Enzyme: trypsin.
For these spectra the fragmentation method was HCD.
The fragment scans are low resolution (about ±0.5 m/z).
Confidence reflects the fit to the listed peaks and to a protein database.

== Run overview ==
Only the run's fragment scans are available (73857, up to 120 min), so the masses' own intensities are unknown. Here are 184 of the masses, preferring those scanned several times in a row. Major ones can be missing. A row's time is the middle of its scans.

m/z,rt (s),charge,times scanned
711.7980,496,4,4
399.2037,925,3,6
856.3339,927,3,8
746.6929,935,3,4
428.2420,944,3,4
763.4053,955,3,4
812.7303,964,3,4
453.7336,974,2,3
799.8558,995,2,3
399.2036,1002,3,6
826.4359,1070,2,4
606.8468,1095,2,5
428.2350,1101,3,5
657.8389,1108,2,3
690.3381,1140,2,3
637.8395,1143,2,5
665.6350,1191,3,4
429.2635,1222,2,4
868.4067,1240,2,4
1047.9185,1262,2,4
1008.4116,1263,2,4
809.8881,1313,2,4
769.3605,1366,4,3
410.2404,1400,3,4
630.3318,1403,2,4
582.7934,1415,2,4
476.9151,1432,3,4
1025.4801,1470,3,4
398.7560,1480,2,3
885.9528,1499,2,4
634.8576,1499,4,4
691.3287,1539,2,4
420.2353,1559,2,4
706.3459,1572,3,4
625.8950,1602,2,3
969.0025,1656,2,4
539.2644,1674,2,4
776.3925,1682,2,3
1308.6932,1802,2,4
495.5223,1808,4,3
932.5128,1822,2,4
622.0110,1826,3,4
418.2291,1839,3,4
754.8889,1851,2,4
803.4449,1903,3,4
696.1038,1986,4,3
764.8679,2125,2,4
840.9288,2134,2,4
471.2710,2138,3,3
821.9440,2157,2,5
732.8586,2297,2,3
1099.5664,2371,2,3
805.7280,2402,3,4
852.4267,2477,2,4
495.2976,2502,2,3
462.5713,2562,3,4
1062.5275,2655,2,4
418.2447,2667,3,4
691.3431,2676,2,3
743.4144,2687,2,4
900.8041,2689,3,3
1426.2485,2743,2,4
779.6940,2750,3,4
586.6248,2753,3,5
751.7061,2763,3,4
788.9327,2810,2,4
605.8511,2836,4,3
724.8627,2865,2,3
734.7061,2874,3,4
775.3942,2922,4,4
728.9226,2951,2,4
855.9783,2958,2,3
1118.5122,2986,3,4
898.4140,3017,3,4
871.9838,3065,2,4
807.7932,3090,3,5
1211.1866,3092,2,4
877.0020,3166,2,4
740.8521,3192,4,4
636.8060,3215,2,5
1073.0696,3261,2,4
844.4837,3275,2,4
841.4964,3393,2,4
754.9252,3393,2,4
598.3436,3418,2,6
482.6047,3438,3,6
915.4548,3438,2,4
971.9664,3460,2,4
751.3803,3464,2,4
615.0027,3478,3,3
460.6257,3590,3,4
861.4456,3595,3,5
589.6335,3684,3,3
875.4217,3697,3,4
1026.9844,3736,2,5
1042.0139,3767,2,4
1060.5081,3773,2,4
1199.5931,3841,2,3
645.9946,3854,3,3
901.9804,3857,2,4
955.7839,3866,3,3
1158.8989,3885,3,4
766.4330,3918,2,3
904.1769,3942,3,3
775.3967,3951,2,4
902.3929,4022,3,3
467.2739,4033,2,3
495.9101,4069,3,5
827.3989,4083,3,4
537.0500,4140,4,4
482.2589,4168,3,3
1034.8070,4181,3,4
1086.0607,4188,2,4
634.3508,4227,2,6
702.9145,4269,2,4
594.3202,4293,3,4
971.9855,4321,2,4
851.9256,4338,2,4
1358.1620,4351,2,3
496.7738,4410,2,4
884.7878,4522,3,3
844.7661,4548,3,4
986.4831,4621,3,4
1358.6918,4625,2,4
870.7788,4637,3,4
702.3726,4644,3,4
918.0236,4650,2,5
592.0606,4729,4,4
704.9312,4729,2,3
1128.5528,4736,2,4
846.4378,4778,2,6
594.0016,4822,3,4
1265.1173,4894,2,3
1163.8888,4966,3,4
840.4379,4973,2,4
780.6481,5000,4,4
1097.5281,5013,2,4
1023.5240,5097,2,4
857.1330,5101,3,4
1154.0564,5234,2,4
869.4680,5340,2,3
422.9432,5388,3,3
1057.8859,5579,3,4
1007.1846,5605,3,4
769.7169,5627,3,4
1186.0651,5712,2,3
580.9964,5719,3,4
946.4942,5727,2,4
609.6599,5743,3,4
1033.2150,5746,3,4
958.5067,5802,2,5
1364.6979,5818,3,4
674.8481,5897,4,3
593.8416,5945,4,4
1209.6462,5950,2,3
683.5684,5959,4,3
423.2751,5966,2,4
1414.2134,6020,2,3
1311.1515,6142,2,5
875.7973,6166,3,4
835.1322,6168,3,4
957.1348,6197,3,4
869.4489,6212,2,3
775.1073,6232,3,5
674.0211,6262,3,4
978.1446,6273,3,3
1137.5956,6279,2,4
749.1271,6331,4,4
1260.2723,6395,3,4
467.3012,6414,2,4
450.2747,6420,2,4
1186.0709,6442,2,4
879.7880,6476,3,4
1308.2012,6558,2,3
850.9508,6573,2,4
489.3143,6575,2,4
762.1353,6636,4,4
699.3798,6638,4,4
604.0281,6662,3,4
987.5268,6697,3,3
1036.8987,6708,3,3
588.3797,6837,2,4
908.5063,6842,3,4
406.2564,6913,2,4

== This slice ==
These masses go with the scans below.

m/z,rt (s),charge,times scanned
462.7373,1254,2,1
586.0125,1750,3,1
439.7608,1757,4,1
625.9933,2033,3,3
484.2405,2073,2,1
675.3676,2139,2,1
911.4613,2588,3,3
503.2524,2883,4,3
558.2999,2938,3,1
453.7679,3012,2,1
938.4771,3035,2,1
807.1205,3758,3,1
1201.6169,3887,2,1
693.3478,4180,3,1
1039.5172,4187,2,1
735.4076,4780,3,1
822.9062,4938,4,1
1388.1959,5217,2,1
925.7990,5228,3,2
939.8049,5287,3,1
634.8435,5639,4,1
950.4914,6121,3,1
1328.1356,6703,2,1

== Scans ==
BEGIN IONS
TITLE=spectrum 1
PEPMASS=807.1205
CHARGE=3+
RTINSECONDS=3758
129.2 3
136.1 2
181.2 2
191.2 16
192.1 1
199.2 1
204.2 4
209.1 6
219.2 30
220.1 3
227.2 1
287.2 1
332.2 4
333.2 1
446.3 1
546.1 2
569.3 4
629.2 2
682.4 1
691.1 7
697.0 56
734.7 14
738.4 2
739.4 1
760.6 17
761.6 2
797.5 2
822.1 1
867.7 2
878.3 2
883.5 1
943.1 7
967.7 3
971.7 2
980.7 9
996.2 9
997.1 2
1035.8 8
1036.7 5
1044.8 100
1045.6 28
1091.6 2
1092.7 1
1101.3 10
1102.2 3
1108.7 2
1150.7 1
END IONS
Proposed peptide: AFLPGSLVDVRPVRDTLHLEGK [90%]
Ion assignments: 129.2 (y1-18) | 191.2 (a2) | 204.2 (y2) | 219.2 (b2) | 332.2 (b3) | 697.0 (y19(3+)) | 734.7 (y20(3+)) | 760.6 (y13(2+)) | 967.7 (y17(2+)) | 996.2 (y18(2+)) | 1044.8 (y19(2+)) | 1101.3 (y20(2+)) | 1108.7 (b20(2+))

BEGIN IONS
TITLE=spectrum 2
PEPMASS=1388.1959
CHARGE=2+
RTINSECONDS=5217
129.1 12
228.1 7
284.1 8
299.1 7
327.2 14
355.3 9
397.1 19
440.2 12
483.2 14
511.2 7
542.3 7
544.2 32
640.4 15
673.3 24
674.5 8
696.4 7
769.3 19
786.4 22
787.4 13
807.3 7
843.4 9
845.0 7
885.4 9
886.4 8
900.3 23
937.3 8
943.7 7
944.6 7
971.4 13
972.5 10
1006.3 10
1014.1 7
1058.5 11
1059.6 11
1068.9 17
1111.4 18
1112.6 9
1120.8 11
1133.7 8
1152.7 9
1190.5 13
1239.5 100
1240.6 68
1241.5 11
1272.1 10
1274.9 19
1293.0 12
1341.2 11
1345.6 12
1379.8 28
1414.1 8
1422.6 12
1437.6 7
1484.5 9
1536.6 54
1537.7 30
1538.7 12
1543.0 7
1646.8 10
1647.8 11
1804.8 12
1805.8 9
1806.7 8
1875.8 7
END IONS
Proposed peptide: VKGLIEEMASAYEDPKEVIEFYSK [99%]
Ion assignments: 129.1 (y1-18) | 228.1 (b2) | 397.1 (y3) | 483.2 (a5) | 511.2 (b5) | 544.2 (y4) | 640.4 (b6) | 673.3 (y5) | 769.3 (b7) | 786.4 (y6) | 787.4 (y6 iso1) | 885.4 (y7) | 900.3 (b8) | 971.4 (b9) | 972.5 (b9 iso1) | 1058.5 (b10) | 1068.9 (y18(2+)) | 1111.4 (b11-18) | 1112.6 (b11-18 iso1) | 1239.5 (y10) | 1240.6 (y10 iso1) | 1274.9 (y22(2+)) | 1536.6 (b14) | 1537.7 (b14 iso1) | 1646.8 (y13) | 1647.8 (y13 iso1) | 1804.8 (y15) | 1805.8 (y15 iso1) | 1875.8 (y16)

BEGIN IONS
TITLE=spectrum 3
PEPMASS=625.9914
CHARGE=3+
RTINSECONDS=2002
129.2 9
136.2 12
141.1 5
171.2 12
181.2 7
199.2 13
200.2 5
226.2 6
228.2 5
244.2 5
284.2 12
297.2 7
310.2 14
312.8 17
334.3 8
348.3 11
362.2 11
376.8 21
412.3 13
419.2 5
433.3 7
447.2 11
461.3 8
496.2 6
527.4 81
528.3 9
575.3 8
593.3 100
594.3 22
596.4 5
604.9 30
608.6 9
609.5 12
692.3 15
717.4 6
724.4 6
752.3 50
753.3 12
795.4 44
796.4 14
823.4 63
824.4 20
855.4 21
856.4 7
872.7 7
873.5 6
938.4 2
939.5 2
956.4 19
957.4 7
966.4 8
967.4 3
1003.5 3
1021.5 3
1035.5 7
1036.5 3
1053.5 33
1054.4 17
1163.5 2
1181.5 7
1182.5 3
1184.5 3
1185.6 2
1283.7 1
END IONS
Proposed peptide: none found

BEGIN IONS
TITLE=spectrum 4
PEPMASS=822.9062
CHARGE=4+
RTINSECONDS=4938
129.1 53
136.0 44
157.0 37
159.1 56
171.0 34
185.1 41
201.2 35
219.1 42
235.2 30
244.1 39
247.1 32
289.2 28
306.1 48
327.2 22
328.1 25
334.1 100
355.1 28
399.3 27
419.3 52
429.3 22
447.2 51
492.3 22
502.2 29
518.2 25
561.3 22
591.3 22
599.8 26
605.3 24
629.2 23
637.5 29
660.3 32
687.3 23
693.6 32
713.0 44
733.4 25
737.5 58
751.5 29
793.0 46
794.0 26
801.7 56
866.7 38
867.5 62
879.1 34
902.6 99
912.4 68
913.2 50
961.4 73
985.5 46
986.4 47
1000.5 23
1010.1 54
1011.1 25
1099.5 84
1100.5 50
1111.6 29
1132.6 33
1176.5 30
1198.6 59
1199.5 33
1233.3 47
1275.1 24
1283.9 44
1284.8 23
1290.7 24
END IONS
Proposed peptide: GFSFVAITSDDESQAMQTVGVHSIVQQLHR isolated at M+1 [25%]; GFSFVAITSDDESQAMQ[Deamidated]TVGVHSIVQQLHR [15%]; GFSFVAITSDDESQAMQTVGVHSIVQ[Deamidated]QLHR [15%]; GFSFVAITSDDESQAMQTVGVHSIVQQ[Deamidated]LHR [10%]
Ion assignments (top candidate): 157.0 (y1-18 or y2(2+)) | 591.3 (b6-18) | 637.5 (y11(2+)) | 687.3 (y12(2+)) | 737.5 (y13(2+)) | 902.6 (y16(2+)) | 1010.1 (y18(2+)) | 1233.3 (y22(2+)) | 1283.9 (y23(2+))

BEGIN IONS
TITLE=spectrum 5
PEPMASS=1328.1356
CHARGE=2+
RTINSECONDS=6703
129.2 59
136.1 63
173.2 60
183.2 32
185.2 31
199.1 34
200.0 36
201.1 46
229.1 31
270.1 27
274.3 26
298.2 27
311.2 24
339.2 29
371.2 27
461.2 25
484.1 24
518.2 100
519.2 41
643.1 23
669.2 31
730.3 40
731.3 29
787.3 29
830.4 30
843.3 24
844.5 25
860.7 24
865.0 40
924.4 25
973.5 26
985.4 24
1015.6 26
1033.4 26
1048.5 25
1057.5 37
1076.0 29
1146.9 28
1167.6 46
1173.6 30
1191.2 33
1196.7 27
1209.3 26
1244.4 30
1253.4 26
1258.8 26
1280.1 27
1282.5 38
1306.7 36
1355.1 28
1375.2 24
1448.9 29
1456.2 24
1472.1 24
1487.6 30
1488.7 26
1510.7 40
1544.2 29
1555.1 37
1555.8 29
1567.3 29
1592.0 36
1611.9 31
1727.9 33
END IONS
Proposed peptide: unidentified

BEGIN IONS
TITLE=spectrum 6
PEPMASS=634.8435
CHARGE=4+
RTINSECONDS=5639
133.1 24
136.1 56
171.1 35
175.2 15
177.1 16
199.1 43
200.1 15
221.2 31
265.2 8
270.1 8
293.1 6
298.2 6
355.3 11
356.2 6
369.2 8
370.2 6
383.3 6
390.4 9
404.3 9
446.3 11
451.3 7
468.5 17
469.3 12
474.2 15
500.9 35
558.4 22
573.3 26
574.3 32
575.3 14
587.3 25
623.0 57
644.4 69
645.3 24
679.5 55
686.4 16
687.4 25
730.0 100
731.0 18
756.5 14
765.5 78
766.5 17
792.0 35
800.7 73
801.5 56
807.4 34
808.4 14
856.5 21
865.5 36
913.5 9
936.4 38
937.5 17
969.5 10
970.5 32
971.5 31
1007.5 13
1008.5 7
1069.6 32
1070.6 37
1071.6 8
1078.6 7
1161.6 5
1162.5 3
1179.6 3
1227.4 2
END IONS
Proposed peptide: RFGLLGYEAATLEDVGREIGLTR [99%]
Ion assignments: 136.1 (immonium Y) | 175.2 (y1) | 404.3 (b7(2+)) | 446.3 (y4) | 451.3 (y8(2+)) | 474.2 (b4) | 500.9 (y9(2+)) | 558.4 (y10(2+)) | 587.3 (b5) | 623.0 (y11(2+)) | 644.4 (b6) | 645.3 (b6 iso1) | 679.5 (y12(2+)) | 730.0 (y13(2+)) | 756.5 (y14-18(2+)) | 765.5 (y14(2+)) | 800.7 (y15(2+)) | 807.4 (b7) | 808.4 (b7 iso1) | 856.5 (y16-18(2+)) | 865.5 (y16(2+)) | 936.4 (b8) | 937.5 (b8 iso1) | 1007.5 (b9) | 1008.5 (b9 iso1) | 1078.6 (b10) | 1161.6 (b11-18) | 1179.6 (b11)

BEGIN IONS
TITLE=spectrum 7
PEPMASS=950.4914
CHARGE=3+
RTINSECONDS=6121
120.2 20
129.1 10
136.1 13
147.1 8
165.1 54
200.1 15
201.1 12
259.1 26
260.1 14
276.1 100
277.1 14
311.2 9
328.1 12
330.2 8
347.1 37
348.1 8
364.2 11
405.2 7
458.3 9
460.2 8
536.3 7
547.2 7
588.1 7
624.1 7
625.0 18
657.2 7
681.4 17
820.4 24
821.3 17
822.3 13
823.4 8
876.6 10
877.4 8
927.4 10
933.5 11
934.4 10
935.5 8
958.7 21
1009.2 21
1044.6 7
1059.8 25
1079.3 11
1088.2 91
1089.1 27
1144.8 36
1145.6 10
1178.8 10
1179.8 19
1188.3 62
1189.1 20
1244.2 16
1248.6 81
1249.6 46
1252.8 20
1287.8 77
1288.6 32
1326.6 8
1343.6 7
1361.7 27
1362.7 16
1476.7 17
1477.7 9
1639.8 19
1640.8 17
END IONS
Proposed peptide: FQAQSLGTTYIYDIPEMFRQSLIK [99%]
Ion assignments: 129.1 (y1-18) | 136.1 (immonium Y) | 147.1 (y1) | 259.1 (b2-17) | 260.1 (y2) | 276.1 (b2) | 330.2 (b3-17) | 347.1 (b3) | 460.2 (y4) | 547.2 (y13(3+)) | 588.1 (y5) | 625.0 (y10(2+)) | 657.2 (b6-18) | 681.4 (y11(2+)) | 820.4 (y13(2+)) | 958.7 (y15(2+)) | 1009.2 (y16(2+)) | 1044.6 (b18-18(2+)) | 1059.8 (y17(2+)) | 1088.2 (y18(2+)) | 1144.8 (y19(2+)) | 1188.3 (y20(2+)) | 1248.6 (y10) | 1249.6 (y10 iso1) | 1287.8 (y22(2+)) | 1361.7 (y11) | 1362.7 (y11 iso1) | 1476.7 (y12) | 1477.7 (y12 iso1) | 1639.8 (y13) | 1640.8 (y13 iso1)

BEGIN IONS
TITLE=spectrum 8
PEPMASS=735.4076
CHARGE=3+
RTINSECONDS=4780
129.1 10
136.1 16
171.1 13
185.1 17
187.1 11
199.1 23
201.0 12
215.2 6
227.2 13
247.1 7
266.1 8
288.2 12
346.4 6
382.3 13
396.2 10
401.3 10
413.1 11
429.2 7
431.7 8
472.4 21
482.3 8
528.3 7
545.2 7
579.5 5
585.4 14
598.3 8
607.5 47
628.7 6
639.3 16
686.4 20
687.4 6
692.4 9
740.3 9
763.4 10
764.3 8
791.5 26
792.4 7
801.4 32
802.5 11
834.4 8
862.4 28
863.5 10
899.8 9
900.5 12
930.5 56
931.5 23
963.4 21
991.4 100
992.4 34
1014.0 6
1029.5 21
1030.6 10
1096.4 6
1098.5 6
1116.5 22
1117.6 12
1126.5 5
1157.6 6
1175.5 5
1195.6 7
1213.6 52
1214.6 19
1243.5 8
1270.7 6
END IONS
Proposed peptide: [Acetyl]-FQKVFVAEPSVEDTIAILR [65%]; FQK[Acetyl]VFVAEPSVEDTIAILR [15%]
These differ only in where the modification sits.
Ion assignments (top candidate): 201.0 (y3(2+)) | 288.2 (y2) | 396.2 (b6(2+)) | 401.3 (y3 or y7(2+)) | 429.2 (b3-17) | 431.7 (b7(2+)) | 472.4 (y4) | 545.2 (b4) | 579.5 (b10-18(2+)) | 585.4 (y5) | 598.3 (y11-18(2+)) | 607.5 (y11(2+)) | 628.7 (b11-18(2+)) | 686.4 (y6) | 687.4 (y6 iso1) | 692.4 (b5) | 763.4 (a6) | 791.5 (b6) | 792.4 (b6 iso1) | 801.4 (y7) | 802.5 (y7 iso1) | 834.4 (a7) | 862.4 (b7) | 863.5 (b7 iso1) | 930.5 (y8) | 931.5 (y8 iso1) | 963.4 (a8) | 991.4 (b8) | 992.4 (b8 iso1) | 1029.5 (y9) | 1030.6 (y9 iso1) | 1098.5 (y10-18) | 1116.5 (y10) | 1117.6 (y10 iso1) | 1157.6 (b10-18) | 1175.5 (b10) | 1195.6 (y11-18) | 1213.6 (y11) | 1214.6 (y11 iso1)

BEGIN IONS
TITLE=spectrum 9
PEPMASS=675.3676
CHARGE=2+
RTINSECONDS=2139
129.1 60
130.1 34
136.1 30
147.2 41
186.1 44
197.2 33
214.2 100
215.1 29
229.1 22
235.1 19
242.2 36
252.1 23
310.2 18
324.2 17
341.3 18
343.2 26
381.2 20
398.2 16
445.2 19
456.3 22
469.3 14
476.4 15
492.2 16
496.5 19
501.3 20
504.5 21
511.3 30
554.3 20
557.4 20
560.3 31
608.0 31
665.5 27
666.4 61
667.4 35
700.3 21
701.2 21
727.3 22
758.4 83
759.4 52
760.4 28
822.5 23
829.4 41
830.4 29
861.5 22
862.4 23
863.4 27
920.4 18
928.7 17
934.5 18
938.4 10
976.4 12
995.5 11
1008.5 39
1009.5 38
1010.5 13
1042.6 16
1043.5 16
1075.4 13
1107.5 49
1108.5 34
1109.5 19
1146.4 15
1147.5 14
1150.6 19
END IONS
Proposed peptide: QIVFTEHLAYK isolated at M+1 [99%]
Ion assignments: 129.1 (y1-18) | 136.1 (immonium Y) | 147.2 (y1) | 214.2 (a2) | 242.2 (b2) | 310.2 (y2) | 324.2 (b3-17) | 341.3 (b3) | 381.2 (y3) | 554.3 (y9(2+)) | 700.3 (b6-18) | 861.5 (y7) | 1008.5 (y8) | 1107.5 (y9) | 1108.5 (y9 iso1)

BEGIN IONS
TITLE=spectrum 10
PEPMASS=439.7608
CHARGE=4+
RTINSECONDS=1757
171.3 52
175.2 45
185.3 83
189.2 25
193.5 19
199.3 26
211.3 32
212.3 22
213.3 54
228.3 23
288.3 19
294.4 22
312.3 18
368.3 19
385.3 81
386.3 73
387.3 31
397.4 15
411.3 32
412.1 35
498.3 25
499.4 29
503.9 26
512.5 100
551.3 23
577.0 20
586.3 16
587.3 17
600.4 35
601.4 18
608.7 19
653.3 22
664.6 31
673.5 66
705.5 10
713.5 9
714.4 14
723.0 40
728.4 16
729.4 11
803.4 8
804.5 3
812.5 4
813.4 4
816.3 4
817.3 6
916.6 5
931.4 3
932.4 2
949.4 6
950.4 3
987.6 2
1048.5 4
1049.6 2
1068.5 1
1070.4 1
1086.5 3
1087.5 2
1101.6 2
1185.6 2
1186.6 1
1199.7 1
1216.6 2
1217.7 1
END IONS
Proposed peptide: VLVVEDNALLRHHLK [99%]
Ion assignments: 185.3 (a2) | 199.3 (y3(2+)) | 213.3 (b2) | 312.3 (b3) | 368.3 (y9(3+)) | 385.3 (b7(2+)) | 397.4 (y3) | 411.3 (b4) | 551.3 (y9(2+)) | 608.7 (y10(2+)) | 673.5 (y11(2+)) | 723.0 (y12(2+)) | 803.4 (y6) | 804.5 (y6 iso1) | 916.6 (y7) | 987.6 (y8) | 1048.5 (b10-18) | 1101.6 (y9) | 1216.6 (y10) | 1217.7 (y10 iso1)

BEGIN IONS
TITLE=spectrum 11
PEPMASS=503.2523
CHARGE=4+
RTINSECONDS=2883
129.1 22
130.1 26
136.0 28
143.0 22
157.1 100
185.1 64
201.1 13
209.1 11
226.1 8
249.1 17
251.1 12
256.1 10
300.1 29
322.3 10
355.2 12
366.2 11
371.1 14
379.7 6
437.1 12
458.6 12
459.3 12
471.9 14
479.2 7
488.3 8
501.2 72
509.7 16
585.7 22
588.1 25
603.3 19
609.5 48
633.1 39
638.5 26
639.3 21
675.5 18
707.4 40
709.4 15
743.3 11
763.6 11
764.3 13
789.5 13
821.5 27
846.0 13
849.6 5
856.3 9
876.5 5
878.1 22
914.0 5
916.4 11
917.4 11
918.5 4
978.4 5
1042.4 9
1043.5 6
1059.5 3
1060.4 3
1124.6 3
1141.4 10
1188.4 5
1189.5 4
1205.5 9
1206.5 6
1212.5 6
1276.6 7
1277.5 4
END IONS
Proposed peptide: LAALDLHAYWM[Oxidation]AHPQEK [99%]
Ion assignments: 129.1 (y1-18) | 130.1 (y1-17) | 136.0 (immonium Y) | 157.1 (a2) | 185.1 (b2) | 251.1 (y4(2+)) | 256.1 (b3) | 355.2 (y6(2+)) | 471.9 (y11(3+)) | 501.2 (y4) | 509.7 (y12(3+)) | 585.7 (y14(3+)) | 603.3 (y9(2+)) | 609.5 (y15(3+)) | 633.1 (y16(3+)) | 638.5 (y5) | 707.4 (y11(2+)) | 709.4 (y6) | 764.3 (y12(2+)) | 821.5 (y13(2+)) | 856.3 (y7) | 878.1 (y14(2+)) | 1042.4 (y8) | 1043.5 (y8 iso1) | 1188.4 (y9-17) | 1189.5 (y9-17 iso1) | 1205.5 (y9) | 1206.5 (y9 iso1) | 1276.6 (y10) | 1277.5 (y10 iso1)

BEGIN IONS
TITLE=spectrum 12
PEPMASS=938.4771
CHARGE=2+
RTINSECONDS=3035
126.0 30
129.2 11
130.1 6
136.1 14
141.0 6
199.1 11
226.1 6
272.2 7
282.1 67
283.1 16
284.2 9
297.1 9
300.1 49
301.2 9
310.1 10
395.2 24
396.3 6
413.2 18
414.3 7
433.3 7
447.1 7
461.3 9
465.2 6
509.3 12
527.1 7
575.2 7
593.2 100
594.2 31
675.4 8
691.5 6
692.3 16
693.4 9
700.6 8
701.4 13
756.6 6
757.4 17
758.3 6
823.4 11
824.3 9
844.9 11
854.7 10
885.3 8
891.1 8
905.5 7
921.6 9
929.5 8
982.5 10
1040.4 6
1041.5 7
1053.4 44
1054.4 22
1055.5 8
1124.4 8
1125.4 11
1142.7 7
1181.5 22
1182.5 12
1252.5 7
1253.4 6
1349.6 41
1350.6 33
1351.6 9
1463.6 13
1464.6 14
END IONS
Proposed peptide: EK[Acetyl]INPAGAPTYVPGEYK [80%]; [Acetyl]-EKINPAGAPTYVPGEYK [5%]
These differ only in where the modification sits.
Ion assignments (top candidate): 136.1 (immonium Y) | 272.2 (a2) | 282.1 (b2-18) | 300.1 (b2) | 310.1 (y2) | 395.2 (b3-18) | 413.2 (b3) | 509.3 (b4-18) | 575.2 (y5-18) | 593.2 (y5) | 594.2 (y5 iso1) | 675.4 (y13(2+) or y6-17) | 692.3 (y6) | 693.4 (y6 iso1) | 823.4 (b8) | 929.5 (p-18(2+)) | 1053.4 (y9) | 1054.4 (y9 iso1) | 1124.4 (y10) | 1181.5 (y11) | 1182.5 (y11 iso1) | 1252.5 (y12) | 1253.4 (y12 iso1) | 1349.6 (y13) | 1350.6 (y13 iso1) | 1463.6 (y14) | 1464.6 (y14 iso1)

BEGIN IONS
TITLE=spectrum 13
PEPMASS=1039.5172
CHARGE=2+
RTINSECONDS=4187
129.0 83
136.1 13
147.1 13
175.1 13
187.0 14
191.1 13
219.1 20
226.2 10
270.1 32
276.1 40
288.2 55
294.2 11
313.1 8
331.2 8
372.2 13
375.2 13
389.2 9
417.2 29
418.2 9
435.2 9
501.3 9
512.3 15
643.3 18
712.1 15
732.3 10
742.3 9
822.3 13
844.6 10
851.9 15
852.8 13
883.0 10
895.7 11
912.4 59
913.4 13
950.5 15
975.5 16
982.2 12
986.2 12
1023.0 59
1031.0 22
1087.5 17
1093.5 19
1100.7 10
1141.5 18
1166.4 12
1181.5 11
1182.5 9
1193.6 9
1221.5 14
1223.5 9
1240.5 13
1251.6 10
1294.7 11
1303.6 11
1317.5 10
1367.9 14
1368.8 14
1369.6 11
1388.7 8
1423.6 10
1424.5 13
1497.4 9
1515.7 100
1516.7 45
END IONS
Proposed peptide: DATFKPDYLDGLVMHVEK [99%]
Ion assignments: 129.0 (y1-18) | 136.1 (immonium Y) | 147.1 (y1) | 187.0 (b2) | 270.1 (b3-18) | 276.1 (y2) | 288.2 (b3) | 375.2 (y3) | 417.2 (b4-18) | 418.2 (b4-18 iso1) | 435.2 (b4) | 512.3 (y4) | 643.3 (y5 or b6-17) | 742.3 (y6) | 912.4 (y8) | 913.4 (y8 iso1) | 982.2 (y17(2+)) | 1166.4 (b10) | 1223.5 (b11) | 1303.6 (y11) | 1515.7 (y13) | 1516.7 (y13 iso1)

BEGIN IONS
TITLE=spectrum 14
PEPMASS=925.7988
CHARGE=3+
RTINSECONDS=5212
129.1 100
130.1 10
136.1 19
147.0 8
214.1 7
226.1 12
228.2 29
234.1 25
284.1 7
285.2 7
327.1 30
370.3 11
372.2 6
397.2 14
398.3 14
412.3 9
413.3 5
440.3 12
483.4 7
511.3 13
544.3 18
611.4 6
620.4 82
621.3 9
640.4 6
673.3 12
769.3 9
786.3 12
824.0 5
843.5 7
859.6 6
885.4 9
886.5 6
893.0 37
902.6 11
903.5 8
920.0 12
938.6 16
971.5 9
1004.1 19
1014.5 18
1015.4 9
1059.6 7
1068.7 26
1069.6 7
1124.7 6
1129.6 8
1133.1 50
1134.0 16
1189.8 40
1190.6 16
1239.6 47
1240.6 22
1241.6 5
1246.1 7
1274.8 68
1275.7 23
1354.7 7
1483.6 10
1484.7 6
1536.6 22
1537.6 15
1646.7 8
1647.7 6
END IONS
The same neutral mass as scan 2, at another charge and at about the same time. Recurring here: that scan's y4, y5, y6, y7, y10, y13, y18(2+) and y22(2+).
Proposed peptide: VKGLIEEMASAYEDPKEVIEFYSK [99%]
Ion assignments: 129.1 (y1-18) | 136.1 (immonium Y) | 147.0 (y1) | 228.2 (b2) | 234.1 (y2) | 285.2 (b3) | 370.3 (a4) | 397.2 (y3) | 398.3 (b4) | 483.4 (a5) | 511.3 (b5) | 544.3 (y4) | 620.4 (y10(2+)) | 640.4 (b6) | 673.3 (y5) | 786.3 (y6) | 824.0 (y13(2+)) | 859.6 (y14(2+)) | 885.4 (y7) | 886.5 (y7 iso1) | 893.0 (y23(3+)) | 920.0 (p-18(3+)) | 938.6 (y16(2+)) | 971.5 (b9) | 1004.1 (y17(2+)) | 1014.5 (y8) | 1015.4 (y8 iso1) | 1059.6 (y18-18(2+)) | 1068.7 (y18(2+)) | 1129.6 (b11) | 1133.1 (y19(2+)) | 1189.8 (y20(2+)) | 1239.6 (y10) | 1240.6 (y10 iso1) | 1246.1 (y21(2+)) | 1274.8 (y22(2+)) | 1354.7 (y11) | 1483.6 (y12) | 1484.7 (y12 iso1) | 1536.6 (b14) | 1537.6 (b14 iso1) | 1646.7 (y13) | 1647.7 (y13 iso1)

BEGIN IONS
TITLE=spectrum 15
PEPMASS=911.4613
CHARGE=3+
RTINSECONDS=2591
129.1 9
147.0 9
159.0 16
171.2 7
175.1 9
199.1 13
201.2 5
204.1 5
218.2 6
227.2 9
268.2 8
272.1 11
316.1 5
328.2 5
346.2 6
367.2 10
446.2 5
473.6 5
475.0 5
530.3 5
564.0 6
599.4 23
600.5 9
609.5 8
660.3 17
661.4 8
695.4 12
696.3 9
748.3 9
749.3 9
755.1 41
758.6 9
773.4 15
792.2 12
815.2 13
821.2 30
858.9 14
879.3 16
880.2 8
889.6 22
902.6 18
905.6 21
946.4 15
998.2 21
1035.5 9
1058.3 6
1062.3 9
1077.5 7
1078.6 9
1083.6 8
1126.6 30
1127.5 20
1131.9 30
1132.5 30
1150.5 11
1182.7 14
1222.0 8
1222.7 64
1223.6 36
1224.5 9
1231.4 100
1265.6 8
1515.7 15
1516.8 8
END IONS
Proposed peptide: SALPTPHEIR[Deamidated]NHLDDYVIGQEQAK [55%]; SALPTPHEIRN[Deamidated]HLDDYVIGQEQAK [35%]
These differ only in where the modification sits.
Ion assignments (top candidate): 129.1 (y1-18) | 147.0 (y1) | 159.0 (b2) | 201.2 (y2-17) | 218.2 (y2) | 272.1 (b3) | 328.2 (y3-18) | 346.2 (y3) | 473.6 (b9(2+)) | 609.5 (b11(2+)) | 660.3 (y6) | 661.4 (y6 iso1) | 755.1 (y19(3+)) | 758.6 (y13(2+)) | 773.4 (y7) | 792.2 (b14(2+)) | 821.2 (y21(3+)) | 858.9 (y22(3+)) | 905.6 (p-18(3+)) | 946.4 (b9) | 1035.5 (y9) | 1083.6 (y18(2+)) | 1131.9 (y19(2+)) | 1150.5 (y10) | 1182.7 (y20(2+)) | 1222.0 (y21-18(2+)) | 1231.4 (y21(2+)) | 1265.6 (y11) | 1515.7 (y13) | 1516.8 (y13 iso1)

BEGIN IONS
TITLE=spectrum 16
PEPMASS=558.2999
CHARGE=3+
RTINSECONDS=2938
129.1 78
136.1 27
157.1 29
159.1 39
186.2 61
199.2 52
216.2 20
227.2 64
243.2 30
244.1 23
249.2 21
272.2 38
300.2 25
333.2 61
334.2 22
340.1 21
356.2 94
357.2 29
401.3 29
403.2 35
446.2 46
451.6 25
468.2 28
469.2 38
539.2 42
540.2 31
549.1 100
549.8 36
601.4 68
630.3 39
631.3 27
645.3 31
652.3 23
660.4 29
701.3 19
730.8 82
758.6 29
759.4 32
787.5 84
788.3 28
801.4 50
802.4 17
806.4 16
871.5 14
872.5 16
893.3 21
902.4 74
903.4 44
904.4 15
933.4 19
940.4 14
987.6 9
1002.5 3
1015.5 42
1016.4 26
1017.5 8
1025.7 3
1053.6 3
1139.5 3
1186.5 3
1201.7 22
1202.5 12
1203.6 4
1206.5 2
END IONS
Proposed peptide: VGDSLWLTGVNKPMR [99%]
Ion assignments: 129.1 (a2) | 157.1 (b2) | 159.1 (immonium W) | 272.2 (b3) | 401.3 (y7(2+) or y10(3+)) | 403.2 (y3) | 451.6 (y8(2+)) | 468.2 (y12(3+)) | 601.4 (y10(2+)) | 645.3 (y5) | 701.3 (y12(2+)) | 787.5 (y14(2+)) | 801.4 (y7) | 802.4 (y7 iso1) | 872.5 (b8) | 902.4 (y8) | 903.4 (y8 iso1) | 1015.5 (y9) | 1016.4 (y9 iso1) | 1201.7 (y10) | 1202.5 (y10 iso1)

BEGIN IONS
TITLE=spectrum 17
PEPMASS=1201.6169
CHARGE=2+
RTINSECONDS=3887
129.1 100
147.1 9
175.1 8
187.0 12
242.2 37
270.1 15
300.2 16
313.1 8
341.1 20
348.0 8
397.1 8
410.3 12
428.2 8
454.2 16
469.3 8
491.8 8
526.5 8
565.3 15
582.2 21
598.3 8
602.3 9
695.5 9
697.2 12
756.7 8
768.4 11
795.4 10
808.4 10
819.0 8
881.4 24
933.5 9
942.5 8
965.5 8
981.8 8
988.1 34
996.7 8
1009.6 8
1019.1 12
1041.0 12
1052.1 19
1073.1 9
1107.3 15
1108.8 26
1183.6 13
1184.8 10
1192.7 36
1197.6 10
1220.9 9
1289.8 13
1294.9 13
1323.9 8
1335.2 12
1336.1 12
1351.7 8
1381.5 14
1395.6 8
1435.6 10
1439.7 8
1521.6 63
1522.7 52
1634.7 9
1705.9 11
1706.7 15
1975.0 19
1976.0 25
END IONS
Proposed peptide: GELKPGDALPTESALQTEFGVSR [99%]
Ion assignments: 175.1 (y1) | 187.0 (b2) | 300.2 (b3) | 410.3 (b4-18) | 428.2 (b4) | 565.3 (y5) | 582.2 (b6) | 598.3 (y11(2+)) | 697.2 (b7) | 768.4 (b8) | 795.4 (y7) | 881.4 (b9) | 988.1 (y19(2+)) | 1052.1 (y20(2+)) | 1108.8 (y21(2+)) | 1192.7 (p-18(2+)) | 1521.6 (y14) | 1522.7 (y14 iso1) | 1634.7 (y15) | 1705.9 (y16) | 1975.0 (y19) | 1976.0 (y19 iso1)

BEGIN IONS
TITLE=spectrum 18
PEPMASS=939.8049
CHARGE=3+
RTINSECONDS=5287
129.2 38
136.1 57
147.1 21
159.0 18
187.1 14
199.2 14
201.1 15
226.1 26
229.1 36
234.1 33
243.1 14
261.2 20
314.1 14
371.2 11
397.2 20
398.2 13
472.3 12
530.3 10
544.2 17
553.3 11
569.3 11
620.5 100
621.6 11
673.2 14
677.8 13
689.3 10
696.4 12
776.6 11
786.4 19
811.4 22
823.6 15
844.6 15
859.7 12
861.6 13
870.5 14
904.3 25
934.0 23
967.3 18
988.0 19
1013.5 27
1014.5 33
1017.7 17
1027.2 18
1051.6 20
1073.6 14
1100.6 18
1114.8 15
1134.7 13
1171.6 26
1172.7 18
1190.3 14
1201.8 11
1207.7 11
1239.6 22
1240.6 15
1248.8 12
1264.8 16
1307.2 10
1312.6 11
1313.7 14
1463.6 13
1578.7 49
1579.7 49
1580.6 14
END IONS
Proposed peptide: unassigned

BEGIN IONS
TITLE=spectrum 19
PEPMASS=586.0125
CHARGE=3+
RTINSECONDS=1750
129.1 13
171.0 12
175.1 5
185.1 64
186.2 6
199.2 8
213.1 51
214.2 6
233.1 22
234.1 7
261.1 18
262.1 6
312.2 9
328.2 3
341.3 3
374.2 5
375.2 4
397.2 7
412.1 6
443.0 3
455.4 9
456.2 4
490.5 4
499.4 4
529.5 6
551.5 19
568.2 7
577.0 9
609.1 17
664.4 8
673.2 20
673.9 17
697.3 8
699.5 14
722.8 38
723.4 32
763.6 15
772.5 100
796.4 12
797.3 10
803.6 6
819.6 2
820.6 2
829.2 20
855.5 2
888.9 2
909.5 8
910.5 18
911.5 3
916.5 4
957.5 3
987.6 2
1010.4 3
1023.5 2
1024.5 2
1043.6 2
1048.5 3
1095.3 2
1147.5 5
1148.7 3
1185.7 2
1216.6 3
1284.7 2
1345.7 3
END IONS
Same neutral mass as scan 10, in a different charge state and at about the same time. Recurring here: scan 10's y3(2+), y6, y7, y8, y9(2+), y10, y10(2+) and y12(2+).
Proposed peptide: VLVVEDNALLRHHLK [99%]
Ion assignments: 129.1 (y1-18) | 185.1 (a2) | 199.2 (y3(2+)) | 213.1 (b2) | 312.2 (b3) | 397.2 (y3) | 551.5 (y9(2+)) | 609.1 (y10(2+)) | 664.4 (y11-18(2+)) | 673.2 (y11(2+) or y5-17) | 722.8 (y12(2+)) | 763.6 (y13-18(2+)) | 772.5 (y13(2+)) | 796.4 (b14-18(2+)) | 803.6 (y6) | 829.2 (y14(2+)) | 916.5 (y7) | 987.6 (y8) | 1048.5 (b10-18) | 1216.6 (y10) | 1345.7 (y11)

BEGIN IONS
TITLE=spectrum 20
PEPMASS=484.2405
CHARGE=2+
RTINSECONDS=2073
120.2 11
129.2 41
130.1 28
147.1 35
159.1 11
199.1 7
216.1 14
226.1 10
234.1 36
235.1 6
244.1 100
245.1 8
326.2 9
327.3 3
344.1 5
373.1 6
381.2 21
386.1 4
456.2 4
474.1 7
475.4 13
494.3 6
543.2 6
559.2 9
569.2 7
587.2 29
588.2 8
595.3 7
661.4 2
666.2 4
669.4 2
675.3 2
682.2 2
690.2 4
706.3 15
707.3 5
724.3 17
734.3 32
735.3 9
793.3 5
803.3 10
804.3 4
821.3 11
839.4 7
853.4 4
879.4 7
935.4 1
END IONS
Proposed peptide: [Carbamyl]-AEETIFSK [85%]
Ion assignments: 120.2 (immonium F) | 129.2 (y1-18) | 147.1 (y1) | 216.1 (a2 or y2-18) | 226.1 (b2-18) | 234.1 (y2) | 244.1 (b2) | 373.1 (b3) | 381.2 (y3) | 456.2 (b4-18) | 474.1 (b4) | 475.4 (p-18(2+)) | 494.3 (y4) | 559.2 (a5) | 569.2 (b5-18) | 587.2 (b5) | 588.2 (b5 iso1) | 595.3 (y5) | 706.3 (a6 or y6-18) | 724.3 (y6) | 734.3 (b6) | 735.3 (b6 iso1) | 793.3 (a7) | 803.3 (b7-18) | 804.3 (b7-18 iso1) | 821.3 (b7) | 853.4 (y7)

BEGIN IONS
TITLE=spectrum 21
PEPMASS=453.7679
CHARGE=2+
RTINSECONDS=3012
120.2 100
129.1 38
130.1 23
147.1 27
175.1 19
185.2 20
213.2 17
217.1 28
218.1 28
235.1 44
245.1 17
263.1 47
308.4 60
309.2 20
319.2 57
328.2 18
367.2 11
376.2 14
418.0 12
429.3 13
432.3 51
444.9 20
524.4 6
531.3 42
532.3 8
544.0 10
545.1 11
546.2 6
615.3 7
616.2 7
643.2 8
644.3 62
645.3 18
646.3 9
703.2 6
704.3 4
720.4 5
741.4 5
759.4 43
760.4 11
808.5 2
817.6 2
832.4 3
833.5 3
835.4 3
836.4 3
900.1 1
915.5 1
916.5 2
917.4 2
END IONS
Proposed peptide: FDLVITAK [99%]
Ion assignments: 129.1 (y1-18) | 147.1 (y1) | 217.1 (y4(2+)) | 218.1 (y2) | 235.1 (a2) | 245.1 (b2-18) | 263.1 (b2) | 319.2 (y3) | 376.2 (b3) | 432.3 (y4) | 444.9 (p-18(2+)) | 531.3 (y5) | 532.3 (y5 iso1) | 644.3 (y6) | 645.3 (y6 iso1) | 741.4 (y7-18) | 759.4 (y7)

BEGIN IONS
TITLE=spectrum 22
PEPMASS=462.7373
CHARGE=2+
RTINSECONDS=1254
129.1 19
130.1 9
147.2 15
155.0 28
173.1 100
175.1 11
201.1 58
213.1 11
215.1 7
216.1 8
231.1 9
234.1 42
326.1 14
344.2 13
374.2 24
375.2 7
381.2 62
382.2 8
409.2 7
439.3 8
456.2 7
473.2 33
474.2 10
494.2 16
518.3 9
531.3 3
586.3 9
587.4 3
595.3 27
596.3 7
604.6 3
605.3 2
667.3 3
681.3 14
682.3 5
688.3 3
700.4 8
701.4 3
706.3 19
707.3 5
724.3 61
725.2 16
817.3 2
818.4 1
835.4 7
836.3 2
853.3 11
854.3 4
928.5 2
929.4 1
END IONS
Against scan 20, the neutral mass is about 43.01 Da lighter. The peaks in common include that scan's y1, y2, y3, y4, y5, y6 and y7. Shifted by that mass: that scan's b2 to 201.1.
Proposed peptide: AEETIFSK [99%]
Ion assignments: 129.1 (y1-18) | 147.2 (y1) | 173.1 (a2) | 201.1 (b2) | 216.1 (y2-18) | 234.1 (y2) | 381.2 (y3) | 382.2 (y3 iso1) | 494.2 (y4) | 595.3 (y5) | 596.3 (y5 iso1) | 706.3 (y6-18) | 724.3 (y6) | 725.2 (y6 iso1) | 835.4 (y7-18) | 853.3 (y7) | 854.3 (y7 iso1)

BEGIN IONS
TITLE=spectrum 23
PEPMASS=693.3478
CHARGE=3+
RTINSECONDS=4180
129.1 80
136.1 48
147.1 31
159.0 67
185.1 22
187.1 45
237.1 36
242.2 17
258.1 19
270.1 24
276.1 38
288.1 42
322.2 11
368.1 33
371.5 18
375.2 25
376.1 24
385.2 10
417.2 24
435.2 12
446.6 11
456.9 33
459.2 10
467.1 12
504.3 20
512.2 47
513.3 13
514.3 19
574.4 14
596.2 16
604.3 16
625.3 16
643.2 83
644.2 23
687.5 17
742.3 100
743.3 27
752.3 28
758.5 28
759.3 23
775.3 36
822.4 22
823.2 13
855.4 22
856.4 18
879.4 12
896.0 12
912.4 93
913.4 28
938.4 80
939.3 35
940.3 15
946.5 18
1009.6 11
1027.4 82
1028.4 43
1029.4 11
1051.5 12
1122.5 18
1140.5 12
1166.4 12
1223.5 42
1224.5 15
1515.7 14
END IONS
The same neutral mass as scan 13, at another charge and at about the same time. Recurring here: scan 13's b11, y1, y2, y3, y4, y6, y8 and y13.
Proposed peptide: DATFKPDYLDGLVMHVEK [99%]
Ion assignments: 129.1 (y1-18) | 136.1 (immonium Y) | 147.1 (y1) | 159.0 (a2) | 187.1 (b2) | 258.1 (y2-18) | 270.1 (b3-18) | 276.1 (y2) | 288.1 (b3) | 375.2 (y3) | 417.2 (b4-18) | 435.2 (b4) | 456.9 (y8(2+)) | 512.2 (y4) | 513.3 (y4 iso1) | 514.3 (y9(2+)) | 625.3 (y5-18) | 643.2 (y5) | 644.2 (y5 iso1) | 687.5 (p-18(3+)) | 742.3 (y6) | 743.3 (y6 iso1) | 758.5 (y13(2+)) | 775.3 (b7) | 822.4 (y14(2+)) | 855.4 (y7) | 896.0 (y15(2+)) | 912.4 (y8) | 913.4 (y8 iso1) | 938.4 (b8) | 939.3 (b8 iso1) | 946.5 (y16(2+)) | 1027.4 (y9) | 1028.4 (y9 iso1) | 1051.5 (b9) | 1122.5 (y10-18) | 1140.5 (y10) | 1166.4 (b10) | 1223.5 (b11) | 1224.5 (b11 iso1) | 1515.7 (y13)

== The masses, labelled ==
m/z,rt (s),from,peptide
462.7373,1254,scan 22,AEETIFSK
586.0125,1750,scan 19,VLVVEDNALLRHHLK
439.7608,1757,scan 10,VLVVEDNALLRHHLK
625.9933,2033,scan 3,unlabelled
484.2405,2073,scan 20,[Carbamyl]-AEETIFSK
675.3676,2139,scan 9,QIVFTEHLAYK isolated at M+1
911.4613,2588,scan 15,SALPTPHEIR[Deamidated]NHLDDYVIGQEQAK (site uncertain)
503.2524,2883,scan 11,LAALDLHAYWM[Oxidation]AHPQEK
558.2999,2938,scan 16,VGDSLWLTGVNKPMR
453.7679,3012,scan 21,FDLVITAK
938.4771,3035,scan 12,EK[Acetyl]INPAGAPTYVPGEYK (site uncertain)
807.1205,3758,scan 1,AFLPGSLVDVRPVRDTLHLEGK
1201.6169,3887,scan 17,GELKPGDALPTESALQTEFGVSR
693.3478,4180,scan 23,DATFKPDYLDGLVMHVEK
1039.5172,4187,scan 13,DATFKPDYLDGLVMHVEK
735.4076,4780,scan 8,[Acetyl]-FQKVFVAEPSVEDTIAILR (uncertain)
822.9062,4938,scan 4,GFSFVAITSDDESQAMQTVGVHSIVQQLHR isolated at M+1 (only a guess)
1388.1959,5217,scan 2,VKGLIEEMASAYEDPKEVIEFYSK
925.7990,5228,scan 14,VKGLIEEMASAYEDPKEVIEFYSK
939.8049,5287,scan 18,unlabelled
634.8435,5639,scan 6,RFGLLGYEAATLEDVGREIGLTR
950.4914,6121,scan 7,FQAQSLGTTYIYDIPEMFRQSLIK
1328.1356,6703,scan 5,unlabelled